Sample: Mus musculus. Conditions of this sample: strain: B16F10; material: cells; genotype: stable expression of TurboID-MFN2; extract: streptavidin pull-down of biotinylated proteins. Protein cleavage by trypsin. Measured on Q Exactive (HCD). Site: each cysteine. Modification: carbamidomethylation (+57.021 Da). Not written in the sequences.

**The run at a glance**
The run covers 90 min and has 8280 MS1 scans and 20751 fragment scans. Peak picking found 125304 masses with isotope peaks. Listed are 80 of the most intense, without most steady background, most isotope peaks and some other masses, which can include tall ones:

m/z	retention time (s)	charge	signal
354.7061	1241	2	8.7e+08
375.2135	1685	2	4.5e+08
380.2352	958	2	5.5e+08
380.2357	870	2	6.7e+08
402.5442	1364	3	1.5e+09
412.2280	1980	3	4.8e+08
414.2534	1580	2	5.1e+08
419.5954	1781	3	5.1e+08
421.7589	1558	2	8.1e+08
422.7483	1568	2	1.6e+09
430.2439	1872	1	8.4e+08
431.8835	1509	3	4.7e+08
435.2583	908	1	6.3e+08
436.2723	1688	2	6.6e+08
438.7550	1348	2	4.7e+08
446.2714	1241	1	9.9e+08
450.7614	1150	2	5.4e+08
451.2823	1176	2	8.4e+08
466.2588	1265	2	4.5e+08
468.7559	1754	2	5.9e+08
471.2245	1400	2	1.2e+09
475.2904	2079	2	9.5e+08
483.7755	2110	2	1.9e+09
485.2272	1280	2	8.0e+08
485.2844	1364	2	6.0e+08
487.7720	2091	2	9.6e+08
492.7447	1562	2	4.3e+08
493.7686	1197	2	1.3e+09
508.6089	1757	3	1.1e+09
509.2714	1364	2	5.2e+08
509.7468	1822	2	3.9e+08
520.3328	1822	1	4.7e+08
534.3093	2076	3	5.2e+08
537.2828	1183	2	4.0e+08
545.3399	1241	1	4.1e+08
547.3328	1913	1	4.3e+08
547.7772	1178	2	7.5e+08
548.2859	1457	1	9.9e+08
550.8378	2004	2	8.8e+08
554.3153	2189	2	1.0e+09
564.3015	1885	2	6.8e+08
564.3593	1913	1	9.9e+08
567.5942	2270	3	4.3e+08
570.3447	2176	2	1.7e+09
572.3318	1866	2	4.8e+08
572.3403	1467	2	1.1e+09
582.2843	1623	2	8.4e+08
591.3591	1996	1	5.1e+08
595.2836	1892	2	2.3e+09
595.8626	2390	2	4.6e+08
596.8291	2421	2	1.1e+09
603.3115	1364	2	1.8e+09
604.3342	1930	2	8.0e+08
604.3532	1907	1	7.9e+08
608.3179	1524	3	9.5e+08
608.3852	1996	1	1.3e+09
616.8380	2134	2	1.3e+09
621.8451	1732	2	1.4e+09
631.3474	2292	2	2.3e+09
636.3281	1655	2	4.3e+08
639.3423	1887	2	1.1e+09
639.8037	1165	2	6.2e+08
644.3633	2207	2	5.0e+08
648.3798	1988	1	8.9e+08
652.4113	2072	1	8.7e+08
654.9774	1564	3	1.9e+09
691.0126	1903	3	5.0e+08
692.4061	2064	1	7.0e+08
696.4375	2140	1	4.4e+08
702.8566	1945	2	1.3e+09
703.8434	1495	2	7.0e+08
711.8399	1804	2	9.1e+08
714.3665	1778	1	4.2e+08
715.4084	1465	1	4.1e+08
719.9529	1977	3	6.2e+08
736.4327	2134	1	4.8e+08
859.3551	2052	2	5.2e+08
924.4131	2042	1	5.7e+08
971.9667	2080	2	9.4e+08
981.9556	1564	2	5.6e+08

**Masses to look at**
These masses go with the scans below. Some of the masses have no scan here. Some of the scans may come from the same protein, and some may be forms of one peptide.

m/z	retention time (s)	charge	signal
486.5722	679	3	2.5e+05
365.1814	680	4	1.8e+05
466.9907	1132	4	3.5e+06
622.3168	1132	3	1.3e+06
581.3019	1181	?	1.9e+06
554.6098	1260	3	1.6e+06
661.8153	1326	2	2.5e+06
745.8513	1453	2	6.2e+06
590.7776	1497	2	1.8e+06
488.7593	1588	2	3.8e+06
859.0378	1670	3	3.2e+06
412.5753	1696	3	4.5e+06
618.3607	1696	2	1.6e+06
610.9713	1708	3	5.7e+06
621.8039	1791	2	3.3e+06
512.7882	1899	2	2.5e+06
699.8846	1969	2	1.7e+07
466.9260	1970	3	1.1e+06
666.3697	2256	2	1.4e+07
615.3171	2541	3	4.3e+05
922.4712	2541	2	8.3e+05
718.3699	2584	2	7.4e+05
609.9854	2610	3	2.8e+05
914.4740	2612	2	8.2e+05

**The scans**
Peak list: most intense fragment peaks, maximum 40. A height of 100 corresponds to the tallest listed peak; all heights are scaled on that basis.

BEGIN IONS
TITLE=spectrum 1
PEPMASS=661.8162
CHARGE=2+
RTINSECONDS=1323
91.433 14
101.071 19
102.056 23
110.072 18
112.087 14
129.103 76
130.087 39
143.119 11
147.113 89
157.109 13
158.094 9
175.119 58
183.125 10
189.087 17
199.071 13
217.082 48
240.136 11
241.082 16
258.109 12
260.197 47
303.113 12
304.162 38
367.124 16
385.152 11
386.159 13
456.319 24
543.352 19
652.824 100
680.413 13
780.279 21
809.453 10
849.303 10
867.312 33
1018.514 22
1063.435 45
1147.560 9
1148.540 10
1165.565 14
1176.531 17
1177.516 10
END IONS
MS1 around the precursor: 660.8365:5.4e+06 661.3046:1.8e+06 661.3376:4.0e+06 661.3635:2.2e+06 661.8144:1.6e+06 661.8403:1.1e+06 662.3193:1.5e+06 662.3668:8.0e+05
Interpretation: (pyro)-QGSEEEHSPVLK
Confidence: 99%
Other contenders: nothing close
Identified fragments: 101.071 imm. Q, 102.056 imm. E, 110.072 imm. H, 129.103 y1-H2O, 130.087 y1-NH3, 147.113 y1, 260.197 y2, 367.124 b4-H2O, 456.319 y4, 543.352 y5, 680.413 y6, 780.279 b7, 809.453 y7, 849.303 b8-H2O, 867.312 b8, 1063.435 b10

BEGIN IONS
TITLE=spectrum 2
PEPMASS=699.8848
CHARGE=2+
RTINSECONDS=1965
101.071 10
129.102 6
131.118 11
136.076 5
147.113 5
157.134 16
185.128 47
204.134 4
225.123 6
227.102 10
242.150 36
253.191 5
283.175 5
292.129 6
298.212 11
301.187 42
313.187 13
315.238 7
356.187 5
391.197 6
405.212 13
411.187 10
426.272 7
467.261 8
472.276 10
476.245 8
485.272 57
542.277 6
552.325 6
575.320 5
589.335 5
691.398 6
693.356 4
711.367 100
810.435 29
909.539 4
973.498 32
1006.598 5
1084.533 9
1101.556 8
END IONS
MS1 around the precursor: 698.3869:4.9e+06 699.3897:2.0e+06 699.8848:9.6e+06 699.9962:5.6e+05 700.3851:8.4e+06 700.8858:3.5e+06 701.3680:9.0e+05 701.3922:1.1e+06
Interpretation: LALQYVPEPSPGK
Confidence: 99%
Other contenders: nothing close
Identified fragments: 101.071 imm. Q, 129.102 y1-H2O, 136.076 imm. Y, 147.113 y1, 157.134 a2, 185.128 b2, 204.134 y2, 227.102 internal-PE, 242.150 internal-LQ, 283.175 y3-H2O, 292.129 internal-QY, 298.212 b3, 301.187 y3, 313.187 internal-ALQ, 356.187 y7++, 391.197 internal-QYV, 405.212 internal-LQY, 411.187 internal-PEPS, 426.272 b4, 467.261 y5-H2O, 485.272 y5, 542.277 y10-H2O++, 589.335 b5, 693.356 y7-H2O, 711.367 y7, 810.435 y8, 973.498 y9, 1084.533 y10-NH3, 1101.556 y10

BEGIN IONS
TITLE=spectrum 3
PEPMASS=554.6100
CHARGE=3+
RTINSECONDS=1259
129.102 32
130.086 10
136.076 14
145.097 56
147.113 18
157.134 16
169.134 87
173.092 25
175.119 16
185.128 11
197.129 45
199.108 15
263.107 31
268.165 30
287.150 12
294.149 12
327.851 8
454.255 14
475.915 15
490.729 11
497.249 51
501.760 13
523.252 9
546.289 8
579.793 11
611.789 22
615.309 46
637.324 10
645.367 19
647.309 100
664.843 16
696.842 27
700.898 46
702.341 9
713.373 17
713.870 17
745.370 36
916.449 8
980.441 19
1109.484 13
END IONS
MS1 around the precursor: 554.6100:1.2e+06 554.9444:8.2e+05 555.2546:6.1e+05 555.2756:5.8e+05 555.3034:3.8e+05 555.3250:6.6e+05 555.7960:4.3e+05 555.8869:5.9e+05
Interpretation: TAPVALETENRGEM(ox)K
Confidence: 99%
Other contenders: nothing close
Identified fragments: 129.102 y1-H2O, 130.086 y1-NH3, 145.097 a2, 147.113 y1, 173.092 b2, 268.165 internal-APV, 294.149 y2, 490.729 y8++, 497.249 y13+++, 579.793 y10-CH4SO++, 611.789 y10++, 615.309 y11-CH4SO++, 647.309 y11++, 664.843 y12-CH4SO++, 696.842 y12++, 713.373 y13-CH4SO++, 713.870 y13-CH4SO++ isotope, 745.370 y13++, 916.449 y8-CH4SO, 980.441 y8, 1109.484 y9

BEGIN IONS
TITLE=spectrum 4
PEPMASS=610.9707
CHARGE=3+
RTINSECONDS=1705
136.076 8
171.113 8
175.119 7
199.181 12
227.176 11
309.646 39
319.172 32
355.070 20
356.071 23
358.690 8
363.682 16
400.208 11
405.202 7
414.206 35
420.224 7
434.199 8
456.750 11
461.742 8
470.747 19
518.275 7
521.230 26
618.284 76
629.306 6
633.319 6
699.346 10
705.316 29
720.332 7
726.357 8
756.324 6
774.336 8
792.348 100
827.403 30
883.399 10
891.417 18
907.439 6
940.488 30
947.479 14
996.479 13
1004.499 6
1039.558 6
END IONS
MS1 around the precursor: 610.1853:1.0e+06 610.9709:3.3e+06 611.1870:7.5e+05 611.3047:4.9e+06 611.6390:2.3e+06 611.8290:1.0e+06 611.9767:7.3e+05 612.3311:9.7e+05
Interpretation: TPLSHYQLVSSPSDSGR
Confidence: 99%
Other contenders: nothing close
Identified fragments: 136.076 imm. Y, 171.113 a2, 175.119 y1, 309.646 y6++, 319.172 y3, 405.202 b7-H2O++, 414.206 b7++, 434.199 y4, 461.742 b8-H2O++, 470.747 b8++, 518.275 b5-H2O, 521.230 y5, 618.284 y6, 699.346 b6, 705.316 y7, 726.357 internal-PLSHYQ, 774.336 y8-H2O, 792.348 y8, 827.403 b7, 891.417 y9, 940.488 b8, 1004.499 y10, 1039.558 b9

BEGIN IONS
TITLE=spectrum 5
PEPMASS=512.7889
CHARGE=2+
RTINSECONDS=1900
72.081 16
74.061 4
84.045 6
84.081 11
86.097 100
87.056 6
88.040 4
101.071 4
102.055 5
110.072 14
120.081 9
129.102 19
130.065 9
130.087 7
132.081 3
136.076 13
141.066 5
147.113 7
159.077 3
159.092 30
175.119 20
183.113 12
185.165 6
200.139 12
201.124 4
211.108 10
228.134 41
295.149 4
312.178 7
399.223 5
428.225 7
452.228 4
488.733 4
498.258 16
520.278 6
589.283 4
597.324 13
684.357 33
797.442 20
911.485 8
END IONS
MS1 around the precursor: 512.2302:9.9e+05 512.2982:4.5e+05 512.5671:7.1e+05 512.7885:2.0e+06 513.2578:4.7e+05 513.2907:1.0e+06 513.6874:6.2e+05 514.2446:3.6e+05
Interpretation: LNLSVWHR
Confidence: 99%
Other contenders: nothing close
Identified fragments: 72.081 imm. V, 86.097 imm. L/I, 87.056 imm. N, 110.072 imm. H, 159.092 imm. W, 175.119 y1, 183.113 internal-LS-H2O, 200.139 a2, 201.124 internal-LS, 211.108 b2-NH3, 228.134 b2, 295.149 y2-NH3, 312.178 y2, 399.223 y6++, 498.258 y3, 597.324 y4, 684.357 y5, 797.442 y6, 911.485 y7

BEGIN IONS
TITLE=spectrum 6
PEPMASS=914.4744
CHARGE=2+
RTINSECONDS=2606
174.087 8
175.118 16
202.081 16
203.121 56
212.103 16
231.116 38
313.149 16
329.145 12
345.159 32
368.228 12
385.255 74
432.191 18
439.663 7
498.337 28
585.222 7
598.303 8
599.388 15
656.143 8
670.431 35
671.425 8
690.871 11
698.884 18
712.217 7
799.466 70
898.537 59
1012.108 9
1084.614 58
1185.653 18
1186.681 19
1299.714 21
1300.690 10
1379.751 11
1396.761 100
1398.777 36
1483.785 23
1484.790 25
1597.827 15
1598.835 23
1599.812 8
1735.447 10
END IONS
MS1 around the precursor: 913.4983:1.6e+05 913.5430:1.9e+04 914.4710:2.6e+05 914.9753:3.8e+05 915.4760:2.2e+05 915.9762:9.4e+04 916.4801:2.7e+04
Interpretation: MVNSPNTWVEATLPLR
Confidence: 99%
Other contenders: nothing close
Identified fragments: 174.087 internal-NS-CO, 175.118 y1, 202.081 internal-NS, 203.121 a2, 212.103 internal-PN, 231.116 b2, 313.149 internal-PNT, 345.159 b3, 368.228 y3-NH3, 385.255 y3, 432.191 b4, 498.337 y4, 599.388 y5, 670.431 y6, 698.884 y12++, 799.466 y7, 898.537 y8, 1084.614 y9, 1185.653 y10, 1299.714 y11, 1379.751 y12-NH3, 1396.761 y12, 1483.785 y13, 1484.790 y13 isotope, 1597.827 y14, 1598.835 y14 isotope

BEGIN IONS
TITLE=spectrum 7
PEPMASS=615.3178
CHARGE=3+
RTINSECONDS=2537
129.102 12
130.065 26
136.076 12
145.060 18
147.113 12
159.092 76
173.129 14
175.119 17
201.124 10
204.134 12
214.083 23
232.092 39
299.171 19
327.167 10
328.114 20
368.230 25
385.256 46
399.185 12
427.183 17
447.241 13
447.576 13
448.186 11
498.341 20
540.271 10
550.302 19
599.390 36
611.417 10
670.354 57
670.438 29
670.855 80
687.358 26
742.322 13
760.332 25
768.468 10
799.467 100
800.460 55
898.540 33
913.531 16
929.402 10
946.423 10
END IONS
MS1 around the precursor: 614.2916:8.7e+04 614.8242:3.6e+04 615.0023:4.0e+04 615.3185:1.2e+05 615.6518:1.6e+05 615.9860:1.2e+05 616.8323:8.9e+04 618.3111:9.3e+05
Against scan 6, the neutral mass is about 16.00 Da heavier. The peaks in common include that scan's y1, y3, y4, y5, y6, y7 and y8. Shifted by that mass: scan 6's b4 to 448.186.
Interpretation: M(ox)VNSPNTWVEATLPLR
Confidence: 99%
Other contenders: nothing close
Identified fragments: 159.092 imm. W, 175.119 y1, 368.230 y3-NH3, 385.256 y3, 448.186 b4, 498.341 y4, 599.390 y5, 670.438 y6, 742.322 b7-H2O, 760.332 b7, 799.467 y7, 898.540 y8, 946.423 b8

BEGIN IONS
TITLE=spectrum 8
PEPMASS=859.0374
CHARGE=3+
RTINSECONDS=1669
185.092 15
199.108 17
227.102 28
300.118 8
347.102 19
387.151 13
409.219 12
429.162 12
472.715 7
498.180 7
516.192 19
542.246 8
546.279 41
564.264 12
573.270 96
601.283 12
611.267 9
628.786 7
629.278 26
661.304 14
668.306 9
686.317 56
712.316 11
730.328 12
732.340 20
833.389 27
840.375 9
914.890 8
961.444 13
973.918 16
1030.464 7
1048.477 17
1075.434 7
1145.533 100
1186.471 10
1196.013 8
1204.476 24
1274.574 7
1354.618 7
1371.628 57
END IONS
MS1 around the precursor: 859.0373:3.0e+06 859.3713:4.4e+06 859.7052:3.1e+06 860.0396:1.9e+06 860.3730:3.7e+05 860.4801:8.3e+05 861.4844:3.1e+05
Interpretation: SPSDELTQCGEPEPSQTADHSFR
Confidence: 98%
Other contenders: nothing close
Identified fragments: 185.092 b2, 199.108 internal-EP-CO, 227.102 internal-EP, 300.118 internal-PSD, 347.102 internal-CGE, 387.151 b4, 409.219 y3, 429.162 internal-PSDE, 472.715 y8-NH3++, 498.180 b5-H2O, 516.192 b5, 542.246 internal-PSDEL, 546.279 y4, 564.264 y10-H2O++, 573.270 y10++, 601.283 a6, 611.267 b6-H2O, 628.786 y11-H2O++, 629.278 b6, 661.304 y5, 686.317 y12++, 712.316 b7-H2O, 730.328 b7, 732.340 y6, 833.389 y7, 840.375 b8-H2O, 961.444 y8, 973.918 y17++, 1030.464 y18++, 1048.477 y9, 1075.434 b10, 1145.533 y10, 1186.471 b11-H2O, 1196.013 y21++, 1204.476 b11, 1274.574 y11, 1371.628 y12

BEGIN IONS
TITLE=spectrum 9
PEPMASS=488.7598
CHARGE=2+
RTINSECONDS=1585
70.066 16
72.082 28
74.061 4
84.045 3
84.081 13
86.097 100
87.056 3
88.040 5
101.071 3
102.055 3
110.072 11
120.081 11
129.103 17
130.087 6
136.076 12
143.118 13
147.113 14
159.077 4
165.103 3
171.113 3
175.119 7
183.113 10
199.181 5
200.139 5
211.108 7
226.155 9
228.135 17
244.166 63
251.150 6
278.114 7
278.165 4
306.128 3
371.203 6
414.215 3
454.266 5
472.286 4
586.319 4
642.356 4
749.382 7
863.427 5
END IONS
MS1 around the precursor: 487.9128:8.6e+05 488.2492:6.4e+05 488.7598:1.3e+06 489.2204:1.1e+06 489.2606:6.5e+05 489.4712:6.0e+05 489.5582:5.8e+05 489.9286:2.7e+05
Interpretation: INYGGEVPK
Confidence: 55%
Other contenders: INYGGDIPK - 25%; none of these - 20%
Another sequence also explains some of the peaks.
Identified fragments for the first candidate: 70.066 imm. P, 72.082 imm. V, 84.045 imm. E-H2O, 84.081 imm. K-NH3, 86.097 imm. L/I, 87.056 imm. N, 102.055 imm. E, 129.103 y1-H2O, 130.087 y1-NH3, 136.076 imm. Y, 147.113 y1, 200.139 a2, 211.108 b2-NH3, 226.155 y2-H2O, 228.135 b2, 244.166 y2, 278.114 internal-NY, 454.266 y4-H2O, 586.319 y6, 749.382 y7, 863.427 y8

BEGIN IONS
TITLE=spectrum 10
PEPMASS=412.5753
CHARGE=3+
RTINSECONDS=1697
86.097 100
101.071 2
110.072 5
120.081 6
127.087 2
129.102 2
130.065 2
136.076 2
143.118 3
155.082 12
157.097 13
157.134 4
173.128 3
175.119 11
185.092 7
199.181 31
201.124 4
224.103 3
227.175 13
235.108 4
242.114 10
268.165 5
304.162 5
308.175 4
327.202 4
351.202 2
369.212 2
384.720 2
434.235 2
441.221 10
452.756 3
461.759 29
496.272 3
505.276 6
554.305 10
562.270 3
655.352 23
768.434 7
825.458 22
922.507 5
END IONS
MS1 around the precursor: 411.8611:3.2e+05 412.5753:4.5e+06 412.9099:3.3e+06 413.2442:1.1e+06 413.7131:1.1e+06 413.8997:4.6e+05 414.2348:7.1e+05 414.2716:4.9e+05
Interpretation: ILSPGLTIHER
Confidence: 99%
Other contenders: nothing close
Identified fragments: 86.097 imm. L/I, 110.072 imm. H, 127.087 internal-PG-CO, 155.082 internal-PG, 157.097 internal-SP-CO, 173.128 internal-LS-CO, 175.119 y1, 185.092 internal-SP, 199.181 a2, 201.124 internal-LS, 224.103 internal-SPG-H2O, 227.175 b2, 242.114 internal-SPG, 268.165 internal-PGL, 304.162 y2, 308.175 y8+++, 369.212 internal-PGLT, 384.720 y6++, 441.221 y3, 452.756 y8-H2O++, 461.759 y8++, 496.272 y9-H2O++, 505.276 y9++, 554.305 y4, 655.352 y5, 768.434 y6, 825.458 y7, 922.507 y8

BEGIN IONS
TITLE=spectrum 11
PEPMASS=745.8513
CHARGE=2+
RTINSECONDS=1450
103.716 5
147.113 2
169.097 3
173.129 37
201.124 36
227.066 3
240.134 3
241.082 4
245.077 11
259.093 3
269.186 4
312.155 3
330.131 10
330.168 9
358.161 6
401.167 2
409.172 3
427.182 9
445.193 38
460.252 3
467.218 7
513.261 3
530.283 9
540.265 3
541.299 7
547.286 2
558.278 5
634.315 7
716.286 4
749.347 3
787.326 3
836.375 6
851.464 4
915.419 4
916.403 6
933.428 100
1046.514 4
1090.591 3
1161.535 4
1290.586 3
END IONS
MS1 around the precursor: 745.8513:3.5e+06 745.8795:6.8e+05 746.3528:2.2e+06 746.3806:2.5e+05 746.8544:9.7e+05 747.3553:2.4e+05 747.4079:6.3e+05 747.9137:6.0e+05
Interpretation: SLEDIPSDSSNQAK
Confidence: 99%
Other contenders: nothing close
Identified fragments: 147.113 y1, 173.129 a2, 201.124 b2, 227.066 internal-ED-H2O, 245.077 internal-ED, 312.155 b3-H2O, 330.168 b3, 358.161 internal-LED, 427.182 b4-H2O, 445.193 b4, 460.252 y4, 467.218 y9++, 530.283 a5, 540.265 b5-H2O, 547.286 y5, 558.278 b5, 634.315 y6, 749.347 y7, 836.375 y8, 915.419 y9-H2O, 916.403 y9-NH3, 933.428 y9, 1046.514 y10, 1161.535 y11, 1290.586 y12

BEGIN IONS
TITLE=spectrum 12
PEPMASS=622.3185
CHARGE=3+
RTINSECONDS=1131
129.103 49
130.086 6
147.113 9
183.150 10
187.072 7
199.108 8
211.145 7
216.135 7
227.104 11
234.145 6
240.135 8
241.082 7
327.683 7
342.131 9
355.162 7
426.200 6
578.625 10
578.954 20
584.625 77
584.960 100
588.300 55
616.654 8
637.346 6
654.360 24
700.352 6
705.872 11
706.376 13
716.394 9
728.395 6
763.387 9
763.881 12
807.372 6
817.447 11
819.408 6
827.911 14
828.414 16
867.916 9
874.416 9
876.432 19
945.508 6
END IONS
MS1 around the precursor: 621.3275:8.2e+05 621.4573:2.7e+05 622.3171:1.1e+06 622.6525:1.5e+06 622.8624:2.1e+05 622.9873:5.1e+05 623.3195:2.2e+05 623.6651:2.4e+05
Interpretation: LPEDHSLQQTKPEQSK
Confidence: 99%
Other contenders: nothing close
Identified fragments: 129.103 y1-H2O, 130.086 y1-NH3, 147.113 y1, 183.150 a2, 211.145 b2, 216.135 y2-H2O, 234.145 y2, 342.131 internal-PED, 355.162 internal-PEQ, 584.625 y15+++, 584.960 y15+++ isotope, 588.300 y5, 616.654 prec-NH3+++, 637.346 y11++, 705.872 y12++, 706.376 y12++ isotope, 716.394 y6, 763.387 y13++, 817.447 y7, 827.911 y14++, 828.414 y14++ isotope, 867.916 y15-NH3++, 876.432 y15++, 945.508 y8

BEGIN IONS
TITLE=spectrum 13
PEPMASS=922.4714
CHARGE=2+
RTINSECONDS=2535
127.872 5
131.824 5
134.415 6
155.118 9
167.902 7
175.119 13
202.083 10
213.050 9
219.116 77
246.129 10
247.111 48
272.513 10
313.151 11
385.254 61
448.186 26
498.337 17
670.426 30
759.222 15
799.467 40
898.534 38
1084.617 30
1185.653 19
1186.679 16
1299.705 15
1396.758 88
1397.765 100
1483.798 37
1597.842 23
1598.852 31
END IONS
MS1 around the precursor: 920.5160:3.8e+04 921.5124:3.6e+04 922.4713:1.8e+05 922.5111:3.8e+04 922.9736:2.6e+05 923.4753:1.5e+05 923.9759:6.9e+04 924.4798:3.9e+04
The same neutral mass as scan 7, in a different charge state and at about the same time. Shared peaks include scan 7's b4, y1, y3, y4, y6, y7 and y8.
Interpretation: M(ox)VNSPNTWVEATLPLR
Confidence: 99%
Other contenders: nothing close
Identified fragments: 175.119 y1, 202.083 internal-NS, 219.116 a2, 247.111 b2, 313.151 internal-PNT, 385.254 y3, 448.186 b4, 498.337 y4, 670.426 y6, 799.467 y7, 898.534 y8, 1084.617 y9, 1185.653 y10, 1299.705 y11, 1396.758 y12, 1397.765 y12 isotope, 1483.798 y13, 1597.842 y14, 1598.852 y14 isotope

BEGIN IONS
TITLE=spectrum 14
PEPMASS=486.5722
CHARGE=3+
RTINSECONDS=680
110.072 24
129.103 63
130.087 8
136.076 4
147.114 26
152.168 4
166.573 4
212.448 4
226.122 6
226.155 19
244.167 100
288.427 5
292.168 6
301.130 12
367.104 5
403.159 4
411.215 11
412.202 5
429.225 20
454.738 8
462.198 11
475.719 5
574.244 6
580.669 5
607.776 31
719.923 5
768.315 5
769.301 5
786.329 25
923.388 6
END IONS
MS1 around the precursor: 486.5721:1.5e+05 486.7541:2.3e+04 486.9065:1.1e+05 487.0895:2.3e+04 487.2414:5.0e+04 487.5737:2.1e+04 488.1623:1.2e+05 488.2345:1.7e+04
Interpretation: KYHPDTNKDDPK
Confidence: 90%
Other contenders: nothing close
Identified fragments: 110.072 imm. H, 129.103 y1-H2O, 130.087 y1-NH3, 136.076 imm. Y, 147.114 y1, 226.155 y2-H2O, 244.167 y2, 292.168 b2, 301.130 internal-YH, 411.215 b3-H2O, 412.202 b3-NH3, 429.225 b3, 607.776 b10++

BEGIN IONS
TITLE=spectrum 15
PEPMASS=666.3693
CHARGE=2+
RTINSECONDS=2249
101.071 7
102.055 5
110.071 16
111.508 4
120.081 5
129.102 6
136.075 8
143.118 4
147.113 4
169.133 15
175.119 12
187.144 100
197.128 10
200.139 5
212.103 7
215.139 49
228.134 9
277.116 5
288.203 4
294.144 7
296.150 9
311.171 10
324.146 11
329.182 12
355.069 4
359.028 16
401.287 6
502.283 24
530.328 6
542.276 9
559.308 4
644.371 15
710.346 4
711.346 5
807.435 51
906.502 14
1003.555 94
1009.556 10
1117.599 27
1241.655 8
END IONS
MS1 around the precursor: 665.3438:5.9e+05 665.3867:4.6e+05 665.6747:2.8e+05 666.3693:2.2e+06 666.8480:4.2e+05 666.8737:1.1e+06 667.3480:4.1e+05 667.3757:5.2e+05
Interpretation: TLNPVYNEILR
Confidence: 99%
Other contenders: nothing close
Identified fragments: 102.055 imm. E, 136.075 imm. Y, 175.119 y1, 187.144 a2, 197.128 b2-H2O, 200.139 internal-LN-CO, 212.103 internal-NP, 215.139 b2, 228.134 internal-LN, 288.203 y2, 311.171 b3-H2O, 329.182 b3, 401.287 y3, 502.283 y8++, 530.328 y4, 559.308 y9++, 644.371 y5, 807.435 y6, 906.502 y7, 1003.555 y8, 1117.599 y9

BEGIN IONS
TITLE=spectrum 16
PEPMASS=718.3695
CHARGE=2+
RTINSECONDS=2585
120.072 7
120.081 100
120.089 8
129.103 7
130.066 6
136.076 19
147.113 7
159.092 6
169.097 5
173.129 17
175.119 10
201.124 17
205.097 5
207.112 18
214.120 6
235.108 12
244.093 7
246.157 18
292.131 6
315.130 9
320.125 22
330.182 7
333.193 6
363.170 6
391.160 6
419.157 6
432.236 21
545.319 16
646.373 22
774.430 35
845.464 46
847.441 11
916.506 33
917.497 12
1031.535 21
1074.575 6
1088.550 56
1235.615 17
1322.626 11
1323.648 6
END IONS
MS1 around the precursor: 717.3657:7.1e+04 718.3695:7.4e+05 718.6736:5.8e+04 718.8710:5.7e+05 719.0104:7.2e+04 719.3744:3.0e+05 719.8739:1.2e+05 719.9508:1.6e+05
Interpretation: LSFGDAAQTLWAR
Confidence: 99%
Other contenders: nothing close
Identified fragments: 120.081 imm. F, 159.092 imm. W, 173.129 a2, 175.119 y1, 201.124 b2, 205.097 internal-FG, 207.112 internal-SF-CO, 235.108 internal-SF, 244.093 internal-GDA, 246.157 y2, 292.131 internal-SFG, 315.130 internal-GDAA, 320.125 internal-FGD, 330.182 b3-H2O, 391.160 internal-FGDA, 432.236 y3, 545.319 y4, 646.373 y5, 774.430 y6, 845.464 y7, 916.506 y8, 1031.535 y9, 1088.550 y10, 1235.615 y11, 1322.626 y12

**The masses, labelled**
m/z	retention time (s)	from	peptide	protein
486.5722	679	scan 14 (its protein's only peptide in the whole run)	KYHPDTNKDDPK	Dnaja3 (rests on one peptide)
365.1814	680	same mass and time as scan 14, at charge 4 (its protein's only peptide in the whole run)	KYHPDTNKDDPK	Dnaja3 (rests on one peptide)
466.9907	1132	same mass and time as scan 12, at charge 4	LPEDHSLQQTKPEQSK	Sytl2
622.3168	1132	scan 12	LPEDHSLQQTKPEQSK	Sytl2
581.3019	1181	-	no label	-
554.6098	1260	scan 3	TAPVALETENRGEM(ox)K	Sytl2
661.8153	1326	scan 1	(pyro)-QGSEEEHSPVLK	Sytl2
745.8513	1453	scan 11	SLEDIPSDSSNQAK	Sytl2
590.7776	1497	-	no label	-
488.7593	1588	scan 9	INYGGEVPK (uncertain)	-
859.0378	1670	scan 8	SPSDELTQCGEPEPSQTADHSFR	Sytl2
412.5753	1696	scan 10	ILSPGLTIHER	Sytl2
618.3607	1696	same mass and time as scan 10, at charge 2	ILSPGLTIHER	Sytl2
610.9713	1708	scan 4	TPLSHYQLVSSPSDSGR	Sytl2
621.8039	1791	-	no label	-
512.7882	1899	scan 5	LNLSVWHR	Sytl2
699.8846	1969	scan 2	LALQYVPEPSPGK	Sytl2
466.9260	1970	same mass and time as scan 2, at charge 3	LALQYVPEPSPGK	Sytl2
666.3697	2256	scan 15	TLNPVYNEILR	Sytl2
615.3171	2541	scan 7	M(ox)VNSPNTWVEATLPLR	Sytl2
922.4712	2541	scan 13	M(ox)VNSPNTWVEATLPLR	Sytl2
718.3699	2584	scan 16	LSFGDAAQTLWAR	Dip2b
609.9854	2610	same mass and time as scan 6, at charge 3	MVNSPNTWVEATLPLR	Sytl2
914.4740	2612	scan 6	MVNSPNTWVEATLPLR	Sytl2

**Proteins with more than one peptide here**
- Scans 1, 2, 3, 4, 5, 6, 7, 8, 10, 11, 12, 13 and 15: 11 peptides of Synaptotagmin-like protein 2 (Sytl2, Q99N50). These scans cover residues 167-182, 300-310, 388-404, 460-482, 486-497, 511-524, 707-717, 730-737, 775-802 and 926-941 of its 950 residues.